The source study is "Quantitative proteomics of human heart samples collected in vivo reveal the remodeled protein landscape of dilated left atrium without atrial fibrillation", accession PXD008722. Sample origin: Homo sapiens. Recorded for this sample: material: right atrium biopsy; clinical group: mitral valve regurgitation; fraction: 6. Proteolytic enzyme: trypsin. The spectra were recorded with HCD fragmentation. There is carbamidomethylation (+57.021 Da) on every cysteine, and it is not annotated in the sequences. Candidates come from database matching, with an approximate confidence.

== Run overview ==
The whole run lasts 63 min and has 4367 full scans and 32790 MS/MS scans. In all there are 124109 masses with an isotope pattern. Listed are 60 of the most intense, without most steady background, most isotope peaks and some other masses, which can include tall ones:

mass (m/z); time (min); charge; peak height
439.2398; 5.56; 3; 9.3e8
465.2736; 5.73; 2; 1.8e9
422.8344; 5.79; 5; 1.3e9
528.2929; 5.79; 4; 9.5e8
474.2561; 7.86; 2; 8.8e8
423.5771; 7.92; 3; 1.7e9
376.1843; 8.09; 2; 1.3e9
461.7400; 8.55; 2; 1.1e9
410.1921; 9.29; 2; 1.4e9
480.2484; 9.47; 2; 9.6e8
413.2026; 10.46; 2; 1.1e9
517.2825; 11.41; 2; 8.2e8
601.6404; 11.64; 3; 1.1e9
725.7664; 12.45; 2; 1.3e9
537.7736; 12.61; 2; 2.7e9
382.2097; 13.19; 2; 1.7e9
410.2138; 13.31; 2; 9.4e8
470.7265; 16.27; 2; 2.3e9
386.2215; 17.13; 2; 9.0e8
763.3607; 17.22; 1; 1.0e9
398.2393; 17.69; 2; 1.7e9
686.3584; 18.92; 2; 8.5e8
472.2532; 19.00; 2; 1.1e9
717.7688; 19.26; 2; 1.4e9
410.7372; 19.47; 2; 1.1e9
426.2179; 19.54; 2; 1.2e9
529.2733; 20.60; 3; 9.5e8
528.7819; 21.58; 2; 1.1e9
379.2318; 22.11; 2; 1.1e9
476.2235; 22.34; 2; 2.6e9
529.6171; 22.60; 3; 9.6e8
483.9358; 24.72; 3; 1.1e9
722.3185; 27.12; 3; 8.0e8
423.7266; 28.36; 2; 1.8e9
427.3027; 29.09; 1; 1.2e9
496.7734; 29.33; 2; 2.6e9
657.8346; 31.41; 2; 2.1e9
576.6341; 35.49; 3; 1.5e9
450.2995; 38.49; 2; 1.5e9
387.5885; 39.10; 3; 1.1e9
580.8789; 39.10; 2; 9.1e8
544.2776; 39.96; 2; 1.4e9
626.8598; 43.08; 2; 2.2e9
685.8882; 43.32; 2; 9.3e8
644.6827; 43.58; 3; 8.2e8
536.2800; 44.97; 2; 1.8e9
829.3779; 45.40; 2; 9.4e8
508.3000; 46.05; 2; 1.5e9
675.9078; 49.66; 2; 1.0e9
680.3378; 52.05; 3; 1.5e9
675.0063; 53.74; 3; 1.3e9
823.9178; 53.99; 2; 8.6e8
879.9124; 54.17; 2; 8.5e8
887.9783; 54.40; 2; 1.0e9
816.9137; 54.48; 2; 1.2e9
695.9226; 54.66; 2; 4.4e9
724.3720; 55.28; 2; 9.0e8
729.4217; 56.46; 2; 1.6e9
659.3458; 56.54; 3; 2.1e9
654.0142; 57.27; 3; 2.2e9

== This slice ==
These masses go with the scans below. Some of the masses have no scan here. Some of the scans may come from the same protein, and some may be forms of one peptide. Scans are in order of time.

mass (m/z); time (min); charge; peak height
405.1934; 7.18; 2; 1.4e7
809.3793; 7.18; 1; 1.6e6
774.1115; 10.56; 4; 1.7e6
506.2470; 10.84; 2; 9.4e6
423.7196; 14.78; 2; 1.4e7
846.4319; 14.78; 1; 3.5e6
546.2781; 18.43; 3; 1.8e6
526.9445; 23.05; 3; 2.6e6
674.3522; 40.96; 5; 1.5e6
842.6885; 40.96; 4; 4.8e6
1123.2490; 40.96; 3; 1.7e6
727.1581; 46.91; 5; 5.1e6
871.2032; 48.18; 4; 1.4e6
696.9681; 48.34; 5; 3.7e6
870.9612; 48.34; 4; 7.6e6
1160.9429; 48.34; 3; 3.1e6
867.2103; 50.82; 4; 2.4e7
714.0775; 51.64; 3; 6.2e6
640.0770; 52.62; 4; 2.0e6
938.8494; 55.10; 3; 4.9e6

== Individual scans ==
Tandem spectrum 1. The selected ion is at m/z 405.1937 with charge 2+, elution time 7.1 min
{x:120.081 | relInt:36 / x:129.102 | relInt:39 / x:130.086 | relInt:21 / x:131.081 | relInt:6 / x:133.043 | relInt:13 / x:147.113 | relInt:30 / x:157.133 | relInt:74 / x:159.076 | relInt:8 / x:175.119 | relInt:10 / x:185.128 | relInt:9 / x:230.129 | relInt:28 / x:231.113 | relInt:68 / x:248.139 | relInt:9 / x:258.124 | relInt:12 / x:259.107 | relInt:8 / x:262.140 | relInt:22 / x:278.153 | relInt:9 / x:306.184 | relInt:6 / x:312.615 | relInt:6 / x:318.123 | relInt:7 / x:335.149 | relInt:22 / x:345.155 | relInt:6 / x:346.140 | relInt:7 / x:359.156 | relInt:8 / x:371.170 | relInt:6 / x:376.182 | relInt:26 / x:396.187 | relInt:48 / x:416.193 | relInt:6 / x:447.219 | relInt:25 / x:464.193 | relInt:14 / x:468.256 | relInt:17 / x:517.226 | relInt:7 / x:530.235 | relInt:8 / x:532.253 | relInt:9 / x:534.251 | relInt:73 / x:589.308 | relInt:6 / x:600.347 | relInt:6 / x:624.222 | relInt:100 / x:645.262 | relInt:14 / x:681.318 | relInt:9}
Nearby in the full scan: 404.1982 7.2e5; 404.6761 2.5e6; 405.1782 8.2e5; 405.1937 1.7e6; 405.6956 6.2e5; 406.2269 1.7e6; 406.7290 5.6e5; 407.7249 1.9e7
What each peak is: 534.25 is y5, 396.19 is precursor-H2O 2+, 129.10 is y1-H2O, 120.08 is imm. F, 147.11 is y1, 376.18 is y3, 447.22 is y4, 262.14 is y2, 130.09 is y1-NH3, 645.26 is b6-H2O, 258.12 is b2-H2O, 248.14 is a2, 681.32 is y6, 159.08 is internal SA, 530.24 is b5-H2O, 259.11 is b2-NH3, 359.16 is y3-NH3, 346.14 is b3-NH3, 517.23 is y5-NH3, 416.19 is b4-H2O, 345.16 is b3-H2O, 131.08 is internal SA-CO
Potential peptides: {"QFSANDK": "secure"}
Source protein: Phosphoglucomutase-1 (PGM1, P36871)

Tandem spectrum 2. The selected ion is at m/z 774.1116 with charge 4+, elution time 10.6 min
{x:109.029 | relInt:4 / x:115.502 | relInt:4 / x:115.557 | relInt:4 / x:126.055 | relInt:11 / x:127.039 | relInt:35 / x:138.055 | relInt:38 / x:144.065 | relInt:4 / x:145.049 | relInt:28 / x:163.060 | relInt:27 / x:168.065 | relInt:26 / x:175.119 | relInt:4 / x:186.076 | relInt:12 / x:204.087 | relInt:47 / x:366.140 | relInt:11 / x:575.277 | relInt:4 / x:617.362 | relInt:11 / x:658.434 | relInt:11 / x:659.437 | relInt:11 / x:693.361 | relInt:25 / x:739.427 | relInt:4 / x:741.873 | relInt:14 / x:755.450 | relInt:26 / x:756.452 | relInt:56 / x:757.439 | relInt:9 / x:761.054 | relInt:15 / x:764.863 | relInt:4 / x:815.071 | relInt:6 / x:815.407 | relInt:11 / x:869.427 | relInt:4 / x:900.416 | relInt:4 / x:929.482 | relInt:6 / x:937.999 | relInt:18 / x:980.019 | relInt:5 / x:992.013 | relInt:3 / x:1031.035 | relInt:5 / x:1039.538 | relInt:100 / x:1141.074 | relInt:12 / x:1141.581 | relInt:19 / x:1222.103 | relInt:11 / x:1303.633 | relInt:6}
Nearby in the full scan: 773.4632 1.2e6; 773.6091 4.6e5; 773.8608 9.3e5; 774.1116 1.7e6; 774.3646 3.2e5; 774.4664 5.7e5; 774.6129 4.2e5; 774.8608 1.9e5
What each peak is: none
Potential peptides: not identified

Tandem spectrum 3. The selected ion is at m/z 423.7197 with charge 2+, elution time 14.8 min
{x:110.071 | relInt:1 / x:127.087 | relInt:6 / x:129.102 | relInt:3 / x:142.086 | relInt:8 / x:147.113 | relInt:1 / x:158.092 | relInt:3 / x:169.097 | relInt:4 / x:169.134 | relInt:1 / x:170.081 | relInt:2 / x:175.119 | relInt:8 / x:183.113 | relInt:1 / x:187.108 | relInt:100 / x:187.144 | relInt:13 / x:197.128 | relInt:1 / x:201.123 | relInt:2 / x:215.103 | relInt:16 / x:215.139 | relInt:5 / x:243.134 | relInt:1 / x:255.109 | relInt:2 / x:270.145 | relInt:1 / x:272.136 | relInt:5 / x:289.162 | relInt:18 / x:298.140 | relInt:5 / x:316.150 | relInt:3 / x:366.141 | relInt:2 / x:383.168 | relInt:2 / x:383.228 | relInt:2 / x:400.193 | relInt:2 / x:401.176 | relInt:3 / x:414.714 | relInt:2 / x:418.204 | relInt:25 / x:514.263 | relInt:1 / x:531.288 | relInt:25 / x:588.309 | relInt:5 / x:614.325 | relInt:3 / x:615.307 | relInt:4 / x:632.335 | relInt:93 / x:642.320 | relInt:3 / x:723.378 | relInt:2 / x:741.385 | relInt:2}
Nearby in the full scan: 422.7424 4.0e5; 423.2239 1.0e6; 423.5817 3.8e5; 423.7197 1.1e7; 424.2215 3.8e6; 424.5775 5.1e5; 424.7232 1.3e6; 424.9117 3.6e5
What each peak is: 187.11 is a2, 632.34 is y5, 531.29 is y4, 418.20 is y3, 289.16 is y2, 215.10 is b2, 187.14 is internal TL-CO, 175.12 is y1, 298.14 is b3-H2O, 272.14 is y2-NH3, 215.14 is internal TL, 615.31 is y5-NH3, 401.18 is y3-NH3, 614.33 is y5-H2O, 158.09 is y1-NH3, 316.15 is b3, 400.19 is y3-H2O, 414.71 is precursor-H2O 2+, 201.12 is internal VT, 183.11 is internal VT-H2O, 514.26 is y4-NH3, 243.13 is internal LE, 197.13 is internal TL-H2O
Potential peptides: {"DVTLENR": "secure"}
Source protein: Serine--tRNA ligase, cytoplasmic (SARS1, P49591)

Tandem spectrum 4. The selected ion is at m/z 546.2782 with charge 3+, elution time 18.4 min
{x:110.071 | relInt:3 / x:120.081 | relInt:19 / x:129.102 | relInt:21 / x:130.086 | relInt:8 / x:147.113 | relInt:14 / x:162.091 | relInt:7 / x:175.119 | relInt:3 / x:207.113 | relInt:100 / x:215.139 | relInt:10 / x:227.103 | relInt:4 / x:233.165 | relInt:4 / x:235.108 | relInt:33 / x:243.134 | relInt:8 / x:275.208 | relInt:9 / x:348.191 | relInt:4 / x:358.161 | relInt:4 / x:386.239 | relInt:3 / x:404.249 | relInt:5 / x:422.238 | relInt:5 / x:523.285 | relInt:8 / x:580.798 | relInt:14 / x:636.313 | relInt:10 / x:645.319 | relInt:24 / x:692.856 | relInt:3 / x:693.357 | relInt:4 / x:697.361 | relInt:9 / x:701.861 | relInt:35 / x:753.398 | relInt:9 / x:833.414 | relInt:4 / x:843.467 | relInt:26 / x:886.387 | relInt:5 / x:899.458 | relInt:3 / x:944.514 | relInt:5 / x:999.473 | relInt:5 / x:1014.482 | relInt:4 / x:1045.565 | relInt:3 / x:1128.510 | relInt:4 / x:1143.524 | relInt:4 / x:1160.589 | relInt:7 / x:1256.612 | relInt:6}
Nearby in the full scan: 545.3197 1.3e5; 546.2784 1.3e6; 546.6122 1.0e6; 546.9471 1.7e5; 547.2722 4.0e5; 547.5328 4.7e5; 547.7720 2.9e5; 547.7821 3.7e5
What each peak is: 207.11 is a2, 701.86 is y12 2+, 235.11 is b2, 843.47 is y7, 645.32 is y11 2+, 129.10 is y1-H2O, 120.08 is imm. F, 147.11 is y1, 580.80 is y10 2+, 215.14 is internal LE-CO, 636.31 is y11-H2O 2+, 697.36 is internal PARDEK, 275.21 is y2, 243.13 is internal LE, 130.09 is y1-NH3, 523.29 is y9 2+, 1160.59 is y10, 422.24 is y7 2+, 944.51 is y8, 404.25 is y3, 693.36 is y12-H2O 2+ iso1, 358.16 is internal LED, 348.19 is b3, 386.24 is y3-H2O, 692.86 is y12-H2O 2+, 1045.57 is y9
Potential peptides: {"SFLEDTTPARDEKK": "secure"}
Source protein: Rab-like protein 6 (RABL6, Q3YEC7)

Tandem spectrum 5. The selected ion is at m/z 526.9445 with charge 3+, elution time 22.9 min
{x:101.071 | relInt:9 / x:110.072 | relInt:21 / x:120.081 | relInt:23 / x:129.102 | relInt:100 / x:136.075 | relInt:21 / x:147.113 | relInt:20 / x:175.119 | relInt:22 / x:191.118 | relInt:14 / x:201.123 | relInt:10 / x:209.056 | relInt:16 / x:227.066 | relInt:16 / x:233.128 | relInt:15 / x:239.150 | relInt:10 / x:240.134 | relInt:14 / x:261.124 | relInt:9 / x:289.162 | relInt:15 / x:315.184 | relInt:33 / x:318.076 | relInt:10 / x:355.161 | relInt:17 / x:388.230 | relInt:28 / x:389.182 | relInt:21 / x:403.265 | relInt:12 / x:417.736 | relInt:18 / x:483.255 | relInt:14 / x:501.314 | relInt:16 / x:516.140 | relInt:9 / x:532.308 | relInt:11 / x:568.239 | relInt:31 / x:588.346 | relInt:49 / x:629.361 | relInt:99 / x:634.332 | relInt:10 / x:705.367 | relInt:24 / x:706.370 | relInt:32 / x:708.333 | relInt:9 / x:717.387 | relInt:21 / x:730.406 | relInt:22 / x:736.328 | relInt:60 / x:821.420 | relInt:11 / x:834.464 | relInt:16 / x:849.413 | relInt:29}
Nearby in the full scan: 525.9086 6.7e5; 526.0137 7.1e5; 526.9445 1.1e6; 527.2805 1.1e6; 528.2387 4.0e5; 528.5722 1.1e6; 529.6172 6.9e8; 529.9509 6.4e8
What each peak is: none
Potential peptides: no peptide assigned

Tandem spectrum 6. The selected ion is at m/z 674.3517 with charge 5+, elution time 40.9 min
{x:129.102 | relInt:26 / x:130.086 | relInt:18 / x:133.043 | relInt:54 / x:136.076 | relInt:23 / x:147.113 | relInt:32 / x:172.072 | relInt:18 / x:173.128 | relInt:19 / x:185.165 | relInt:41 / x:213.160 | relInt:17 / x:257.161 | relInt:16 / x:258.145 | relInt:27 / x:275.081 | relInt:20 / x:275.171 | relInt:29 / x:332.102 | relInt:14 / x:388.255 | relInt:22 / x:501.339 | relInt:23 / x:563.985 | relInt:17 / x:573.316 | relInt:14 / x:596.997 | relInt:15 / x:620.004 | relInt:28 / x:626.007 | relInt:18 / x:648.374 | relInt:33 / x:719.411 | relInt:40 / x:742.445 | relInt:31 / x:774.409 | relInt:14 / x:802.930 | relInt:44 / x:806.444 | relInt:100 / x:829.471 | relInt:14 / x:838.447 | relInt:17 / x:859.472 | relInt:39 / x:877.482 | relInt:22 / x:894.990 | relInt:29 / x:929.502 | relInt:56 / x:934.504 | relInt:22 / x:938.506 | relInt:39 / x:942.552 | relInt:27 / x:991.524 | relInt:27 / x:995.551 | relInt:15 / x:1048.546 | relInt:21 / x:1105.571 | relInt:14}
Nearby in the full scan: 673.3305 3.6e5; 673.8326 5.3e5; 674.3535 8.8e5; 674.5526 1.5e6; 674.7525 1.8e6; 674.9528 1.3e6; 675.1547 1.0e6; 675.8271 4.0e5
What each peak is: 806.44 is y7, 929.50 is b18-H2O 2+, 133.04 is imm. C(cam), 802.93 is b15 2+, 185.17 is a2, 719.41 is y6, 938.51 is b18 2+, 859.47 is b16 2+, 648.37 is y5, 147.11 is y1, 742.45 is y7-CH4SO, 894.99 is b17 2+, 275.17 is y2, 991.52 is y10, 942.55 is b9, 258.15 is y2-NH3, 129.10 is y1-H2O, 136.08 is imm. Y, 501.34 is y4, 877.48 is y8, 934.50 is y9, 388.26 is y3, 1048.55 is y11, 275.08 is internal CN, 172.07 is internal NG, 626.01 is b18 3+, 130.09 is y1-NH3, 213.16 is b2, 257.16 is y2-H2O, 597.00 is b17 3+, 573.32 is b16 3+, 332.10 is internal CNG, 829.47 is b8, 1105.57 is y12
Potential peptides: {"IVGHLTHALKQGEYGLASICNGGGGASAM(ox)LIQK": "secure"}
Source protein: Acetyl-CoA acetyltransferase, mitochondrial (ACAT1, P24752)

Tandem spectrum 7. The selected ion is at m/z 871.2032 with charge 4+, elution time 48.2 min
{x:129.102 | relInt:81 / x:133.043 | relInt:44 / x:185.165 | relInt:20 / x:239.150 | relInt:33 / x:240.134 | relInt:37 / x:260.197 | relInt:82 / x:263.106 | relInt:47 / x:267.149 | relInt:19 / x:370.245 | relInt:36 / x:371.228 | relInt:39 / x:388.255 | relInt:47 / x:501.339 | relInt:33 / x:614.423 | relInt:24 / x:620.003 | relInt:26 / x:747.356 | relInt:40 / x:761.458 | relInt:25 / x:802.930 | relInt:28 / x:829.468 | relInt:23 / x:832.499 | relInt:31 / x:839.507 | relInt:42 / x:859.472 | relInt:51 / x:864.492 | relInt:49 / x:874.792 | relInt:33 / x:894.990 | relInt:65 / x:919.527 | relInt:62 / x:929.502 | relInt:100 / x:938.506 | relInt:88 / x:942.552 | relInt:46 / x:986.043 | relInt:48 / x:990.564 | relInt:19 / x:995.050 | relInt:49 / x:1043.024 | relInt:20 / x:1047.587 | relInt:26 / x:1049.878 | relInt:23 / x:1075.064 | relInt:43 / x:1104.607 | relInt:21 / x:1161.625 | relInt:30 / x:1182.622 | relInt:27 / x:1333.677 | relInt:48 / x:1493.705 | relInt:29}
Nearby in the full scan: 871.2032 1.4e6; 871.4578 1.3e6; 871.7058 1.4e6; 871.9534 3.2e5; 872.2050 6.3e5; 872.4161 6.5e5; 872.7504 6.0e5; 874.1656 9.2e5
Compared with scan 6, this peptide measures about 114.06 Da heavier. Recurring here: scan 6's b8, b9, b15 2+, b16 2+, b17 2+ and b18 2+.
What each peak is: 929.50 is b18-H2O 2+, 938.51 is b18 2+, 260.20 is y2, 894.99 is b17 2+, 919.53 is y8, 859.47 is b16 2+, 995.05 is b19 2+, 1333.68 is y14, 986.04 is b19-H2O 2+, 388.26 is y3, 942.55 is b9, 133.04 is imm. C(cam), 1075.06 is b20 2+, 747.36 is y15 2+, 371.23 is y3-NH3, 370.25 is y3-H2O, 501.34 is y4, 832.50 is y7, 1161.63 is y12, 1493.71 is y15, 802.93 is b15 2+, 1047.59 is y10, 761.46 is y6, 614.42 is y5, 829.47 is b8, 1104.61 is y11, 185.17 is a2, 990.56 is y9
Potential peptides: {"IVGHLTHALKQGEYGLASICN(deam)GGGGASAM(ox)LIQKL": "probable"}
Source protein: Acetyl-CoA acetyltransferase, mitochondrial (ACAT1, P24752)

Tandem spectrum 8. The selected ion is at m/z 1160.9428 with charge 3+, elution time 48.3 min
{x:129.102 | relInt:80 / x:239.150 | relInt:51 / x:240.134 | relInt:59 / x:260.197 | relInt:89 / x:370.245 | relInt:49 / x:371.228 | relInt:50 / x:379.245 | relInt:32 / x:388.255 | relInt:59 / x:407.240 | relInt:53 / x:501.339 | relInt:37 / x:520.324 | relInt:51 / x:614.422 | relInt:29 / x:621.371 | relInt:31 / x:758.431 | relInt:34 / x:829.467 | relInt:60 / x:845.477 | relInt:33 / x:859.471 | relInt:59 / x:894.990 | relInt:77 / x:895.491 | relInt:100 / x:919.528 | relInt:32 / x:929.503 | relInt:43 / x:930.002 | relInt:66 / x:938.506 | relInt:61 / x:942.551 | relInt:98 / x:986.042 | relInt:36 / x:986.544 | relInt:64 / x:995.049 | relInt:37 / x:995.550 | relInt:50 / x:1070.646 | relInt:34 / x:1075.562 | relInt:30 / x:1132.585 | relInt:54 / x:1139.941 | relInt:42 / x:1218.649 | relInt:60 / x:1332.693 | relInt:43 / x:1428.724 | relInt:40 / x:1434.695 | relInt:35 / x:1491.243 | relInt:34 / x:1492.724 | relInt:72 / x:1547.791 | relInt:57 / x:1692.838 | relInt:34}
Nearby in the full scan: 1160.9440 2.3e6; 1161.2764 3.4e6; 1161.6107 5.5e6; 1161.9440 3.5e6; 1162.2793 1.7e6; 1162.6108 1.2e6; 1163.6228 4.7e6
Relative to scan 7, this peptide measures about 0.98 Da lighter. The peaks in common include scan 7's b17 2+, b18 2+, b19 2+, y2, y3, y4, y5 and y8. Shifted by that mass: scan 7's y14 to 1332.69, y15 to 1492.72.
What each peak is: 895.49 is b17 2+ iso1, 942.55 is b9, 260.20 is y2, 894.99 is b17 2+, 1492.72 is y15, 930.00 is b18-NH3 2+, 986.54 is b19-NH3 2+, 938.51 is b18 2+, 829.47 is b8, 1218.65 is y13, 388.26 is y3, 859.47 is b16 2+, 407.24 is b4, 520.32 is b5, 995.55 is b19 2+ iso1, 371.23 is y3-NH3, 370.25 is y3-H2O, 1332.69 is y14, 929.50 is b18-H2O 2+, 1428.72 is y15-CH4SO, 995.05 is b19 2+, 501.34 is y4, 986.04 is b19-H2O 2+, 1692.84 is y17, 758.43 is b7, 1070.65 is b10, 919.53 is y8, 379.25 is a4, 621.37 is b6, 614.42 is y5
Potential peptides: {"IVGHLTHALKQGEYGLASICNGGGGASAM(ox)LIQKL": "secure"}
Source protein: Acetyl-CoA acetyltransferase, mitochondrial (ACAT1, P24752)

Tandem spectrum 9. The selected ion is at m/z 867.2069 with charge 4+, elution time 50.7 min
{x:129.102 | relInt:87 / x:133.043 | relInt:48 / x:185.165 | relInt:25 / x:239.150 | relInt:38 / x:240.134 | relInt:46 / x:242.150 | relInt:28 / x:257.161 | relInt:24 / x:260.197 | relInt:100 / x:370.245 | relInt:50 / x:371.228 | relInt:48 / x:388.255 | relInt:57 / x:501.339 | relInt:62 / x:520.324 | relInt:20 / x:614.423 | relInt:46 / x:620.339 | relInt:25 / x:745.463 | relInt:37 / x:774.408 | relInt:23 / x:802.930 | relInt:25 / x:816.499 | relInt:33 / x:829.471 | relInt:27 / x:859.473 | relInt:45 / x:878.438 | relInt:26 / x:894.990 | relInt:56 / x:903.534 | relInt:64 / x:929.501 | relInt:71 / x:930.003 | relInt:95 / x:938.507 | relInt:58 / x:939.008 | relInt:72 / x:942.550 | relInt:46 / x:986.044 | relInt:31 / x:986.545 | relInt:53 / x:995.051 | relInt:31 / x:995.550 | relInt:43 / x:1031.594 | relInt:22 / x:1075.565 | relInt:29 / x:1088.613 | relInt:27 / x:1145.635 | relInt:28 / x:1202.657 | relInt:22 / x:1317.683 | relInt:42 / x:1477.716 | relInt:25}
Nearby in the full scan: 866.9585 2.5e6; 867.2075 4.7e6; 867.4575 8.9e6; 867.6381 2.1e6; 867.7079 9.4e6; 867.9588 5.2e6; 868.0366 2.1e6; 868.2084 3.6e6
Compared with scan 7, this peptide measures about 15.99 Da lighter. Recurring here: scan 7's b16 2+, b17 2+, b18 2+, b19 2+, y2, y3, y4 and y5. Shifted by that mass: scan 7's y6 to 745.46, y7 to 816.50, y8 to 903.53, y10 to 1031.59, y11 to 1088.61.
What each peak is: 260.20 is y2, 930.00 is b18-H2O 2+ iso1, 939.01 is b18 2+ iso1, 929.50 is b18-H2O 2+, 903.53 is y8, 501.34 is y4, 938.51 is b18 2+, 388.26 is y3, 894.99 is b17 2+, 986.55 is b19-NH3 2+, 370.25 is y3-H2O, 133.04 is imm. C(cam), 371.23 is y3-NH3, 614.42 is y5, 942.55 is b9, 859.47 is b16 2+, 995.55 is b19 2+ iso1, 1317.68 is y14, 745.46 is y6, 816.50 is y7, 995.05 is b19 2+, 986.04 is b19-H2O 2+, 1145.64 is y12, 242.15 is internal IQ, 829.47 is b8, 1088.61 is y11, 802.93 is b15 2+, 185.17 is a2, 1477.72 is y15, 257.16 is internal KQ, 1031.59 is y10, 1202.66 is y13, 520.32 is b5
Potential peptides: {"IVGHLTHALKQGEYGLASICN(deam)GGGGASAMLIQKL": "secure"}
Source protein: Acetyl-CoA acetyltransferase, mitochondrial (ACAT1, P24752)

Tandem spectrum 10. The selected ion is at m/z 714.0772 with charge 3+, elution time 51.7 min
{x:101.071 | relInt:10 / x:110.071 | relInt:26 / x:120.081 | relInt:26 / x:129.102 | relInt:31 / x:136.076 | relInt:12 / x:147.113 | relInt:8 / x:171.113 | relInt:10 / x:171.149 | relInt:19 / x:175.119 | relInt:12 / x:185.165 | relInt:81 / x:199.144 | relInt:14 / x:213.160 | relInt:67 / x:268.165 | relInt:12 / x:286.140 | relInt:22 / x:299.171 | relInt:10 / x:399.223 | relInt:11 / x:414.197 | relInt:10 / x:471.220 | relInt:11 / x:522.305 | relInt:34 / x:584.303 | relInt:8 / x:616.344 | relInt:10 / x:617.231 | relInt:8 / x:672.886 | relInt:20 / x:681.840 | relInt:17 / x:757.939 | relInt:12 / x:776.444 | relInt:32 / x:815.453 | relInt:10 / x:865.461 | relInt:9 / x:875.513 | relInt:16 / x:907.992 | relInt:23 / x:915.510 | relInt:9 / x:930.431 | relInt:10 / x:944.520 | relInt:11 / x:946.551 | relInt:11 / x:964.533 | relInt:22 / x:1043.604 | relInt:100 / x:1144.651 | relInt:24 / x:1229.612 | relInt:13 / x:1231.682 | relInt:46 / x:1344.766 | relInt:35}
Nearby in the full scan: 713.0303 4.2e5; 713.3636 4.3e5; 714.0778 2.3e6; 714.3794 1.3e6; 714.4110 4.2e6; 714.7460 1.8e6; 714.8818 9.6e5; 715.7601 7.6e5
What each peak is: 1043.60 is y9, 185.17 is a2, 213.16 is b2, 1231.68 is y11, 1344.77 is y12, 522.31 is y9 2+, 776.44 is y6, 129.10 is y1-H2O, 1144.65 is y10, 907.99 is y17 2+, 964.53 is y18 2+, 286.14 is internal N(deam)GI, 672.89 is y12 2+, 875.51 is y7, 757.94 is y14 2+, 268.17 is internal PAV, 399.22 is internal N(deam)GIL, 946.55 is y8, 299.17 is internal IGQ, 815.45 is y15 2+, 414.20 is internal IGQN(deam), 616.34 is y11 2+, 171.11 is internal IG, 101.07 is imm. Q, 147.11 is y1
Potential peptides: {"LVIGQN(deam)GILSTPAVSCIIRK": "secure"}
Source protein: Phosphoglucomutase-1 (PGM1, P36871)

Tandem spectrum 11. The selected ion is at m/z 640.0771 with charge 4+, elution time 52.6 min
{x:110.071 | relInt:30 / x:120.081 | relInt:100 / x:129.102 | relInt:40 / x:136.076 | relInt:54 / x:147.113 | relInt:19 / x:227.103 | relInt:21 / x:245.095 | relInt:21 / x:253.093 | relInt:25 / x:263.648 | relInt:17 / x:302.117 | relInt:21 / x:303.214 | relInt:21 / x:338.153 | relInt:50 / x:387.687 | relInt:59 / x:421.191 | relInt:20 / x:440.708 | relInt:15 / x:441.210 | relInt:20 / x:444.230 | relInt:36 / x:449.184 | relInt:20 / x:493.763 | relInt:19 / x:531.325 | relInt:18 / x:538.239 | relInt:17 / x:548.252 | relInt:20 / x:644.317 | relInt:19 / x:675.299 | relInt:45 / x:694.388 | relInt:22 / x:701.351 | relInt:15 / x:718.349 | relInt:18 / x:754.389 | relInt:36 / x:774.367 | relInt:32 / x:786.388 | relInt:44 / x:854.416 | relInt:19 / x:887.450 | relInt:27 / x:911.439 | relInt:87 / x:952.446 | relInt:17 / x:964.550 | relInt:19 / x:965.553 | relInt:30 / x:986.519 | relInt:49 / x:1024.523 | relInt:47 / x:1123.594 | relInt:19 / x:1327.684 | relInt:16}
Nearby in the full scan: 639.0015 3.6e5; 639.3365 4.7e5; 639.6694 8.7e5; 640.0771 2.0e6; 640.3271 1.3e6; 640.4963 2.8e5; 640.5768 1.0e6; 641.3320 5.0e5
What each peak is: 120.08 is imm. F, 911.44 is y7, 387.69 is b6 2+, 136.08 is imm. Y, 338.15 is b5 2+, 986.52 is b8, 1024.52 is y8, 675.30 is b5, 786.39 is y13 2+, 129.10 is y1-H2O, 754.39 is y13-CH4SO 2+, 444.23 is b7 2+, 774.37 is b6, 110.07 is imm. H, 887.45 is b7, 253.09 is b2, 694.39 is y5, 303.21 is y2, 245.10 is internal PM(ox), 302.12 is internal PM(ox)G, 548.25 is internal PM(ox)GFV, 449.18 is internal PM(ox)GF, 1123.59 is y9, 147.11 is y1, 644.32 is b11 2+, 854.42 is y6, 493.76 is b8 2+, 531.33 is y4, 538.24 is b4, 1327.68 is y11
Potential peptides: {"DHWVHVLVPM(ox)GFVIGCYLDRK": "secure"}
Source protein: NADH dehydrogenase [ubiquinone] 1 beta subcomplex subunit 1 (NDUFB1, O75438)

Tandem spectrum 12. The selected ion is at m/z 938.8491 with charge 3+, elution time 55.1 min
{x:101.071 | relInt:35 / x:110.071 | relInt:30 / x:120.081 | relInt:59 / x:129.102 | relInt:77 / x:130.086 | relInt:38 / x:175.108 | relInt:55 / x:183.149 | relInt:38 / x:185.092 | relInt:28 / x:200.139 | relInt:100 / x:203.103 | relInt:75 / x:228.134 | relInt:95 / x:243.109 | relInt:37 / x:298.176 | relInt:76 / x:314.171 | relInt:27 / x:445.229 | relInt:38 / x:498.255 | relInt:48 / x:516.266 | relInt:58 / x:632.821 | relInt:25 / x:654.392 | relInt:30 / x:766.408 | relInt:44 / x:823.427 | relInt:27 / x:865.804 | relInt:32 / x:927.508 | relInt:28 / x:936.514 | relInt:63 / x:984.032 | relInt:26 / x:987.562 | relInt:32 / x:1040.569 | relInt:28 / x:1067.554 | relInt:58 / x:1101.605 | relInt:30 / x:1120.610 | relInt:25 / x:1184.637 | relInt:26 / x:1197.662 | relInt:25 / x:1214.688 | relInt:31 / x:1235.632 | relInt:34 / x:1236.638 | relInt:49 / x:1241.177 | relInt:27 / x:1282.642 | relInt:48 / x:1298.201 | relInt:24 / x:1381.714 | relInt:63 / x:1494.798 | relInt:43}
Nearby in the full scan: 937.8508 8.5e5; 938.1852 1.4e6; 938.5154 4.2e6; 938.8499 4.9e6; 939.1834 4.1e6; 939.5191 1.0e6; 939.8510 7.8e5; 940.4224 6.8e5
What each peak is: 200.14 is internal QV-CO, 228.13 is internal QV, 298.18 is b3-H2O, 203.10 is b2, 936.51 is b9, 1381.71 is b13, 120.08 is imm. F, 516.27 is b5, 1067.55 is b10, 175.11 is a2, 498.26 is b5-H2O, 1282.64 is b12, 766.41 is b7, 1494.80 is b14, 445.23 is b4, 243.11 is internal NQ, 101.07 is imm. Q, 110.07 is imm. H, 185.09 is b2-H2O, 823.43 is b8, 314.17 is internal IEA, 1241.18 is b22 2+, 1184.64 is b21 2+, 632.82 is b12-H2O 2+, 1120.61 is b20 2+, 1298.20 is b23 2+
Potential peptides: {"TTIEAIHGLMSQVIKDKLFNQINIS picked at isotope +1": "secure"}
Source protein: COP9 signalosome complex subunit 5 (COPS5, Q92905)

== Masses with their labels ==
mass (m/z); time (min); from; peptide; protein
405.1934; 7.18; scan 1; QFSANDK; PGM1
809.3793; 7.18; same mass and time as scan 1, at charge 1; QFSANDK; PGM1
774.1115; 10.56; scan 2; unassigned; -
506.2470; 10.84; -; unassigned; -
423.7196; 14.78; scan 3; DVTLENR; SARS1
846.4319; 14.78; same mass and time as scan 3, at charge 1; DVTLENR; SARS1
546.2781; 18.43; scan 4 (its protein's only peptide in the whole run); SFLEDTTPARDEKK; RABL6 (rests on one peptide)
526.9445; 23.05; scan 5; unassigned; -
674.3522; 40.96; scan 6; IVGHLTHALKQGEYGLASICNGGGGASAM(ox)LIQK; ACAT1
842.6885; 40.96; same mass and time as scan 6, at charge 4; IVGHLTHALKQGEYGLASICNGGGGASAM(ox)LIQK; ACAT1
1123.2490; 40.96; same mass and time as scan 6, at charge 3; IVGHLTHALKQGEYGLASICNGGGGASAM(ox)LIQK; ACAT1
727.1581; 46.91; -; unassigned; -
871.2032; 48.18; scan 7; IVGHLTHALKQGEYGLASICN(deam)GGGGASAM(ox)LIQKL; ACAT1
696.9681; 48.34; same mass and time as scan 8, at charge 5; IVGHLTHALKQGEYGLASICNGGGGASAM(ox)LIQKL; ACAT1
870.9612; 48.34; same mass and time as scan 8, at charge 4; IVGHLTHALKQGEYGLASICNGGGGASAM(ox)LIQKL; ACAT1
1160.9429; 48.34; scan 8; IVGHLTHALKQGEYGLASICNGGGGASAM(ox)LIQKL; ACAT1
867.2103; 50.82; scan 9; IVGHLTHALKQGEYGLASICN(deam)GGGGASAMLIQKL; ACAT1
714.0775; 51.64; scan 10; LVIGQN(deam)GILSTPAVSCIIRK; PGM1
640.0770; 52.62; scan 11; DHWVHVLVPM(ox)GFVIGCYLDRK; NDUFB1
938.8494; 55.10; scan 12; TTIEAIHGLMSQVIKDKLFNQINIS picked at isotope +1; COPS5

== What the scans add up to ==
- Scans 1 and 10: 2 peptides of Phosphoglucomutase-1 (PGM1, P36871). These scans cover residues 86-105 and 458-464 of its 562 residues.
- Scans 6, 7, 8 and 9: 2 peptides of Acetyl-CoA acetyltransferase, mitochondrial (ACAT1, P24752). These scans cover residues 394-427 of its 427 residues.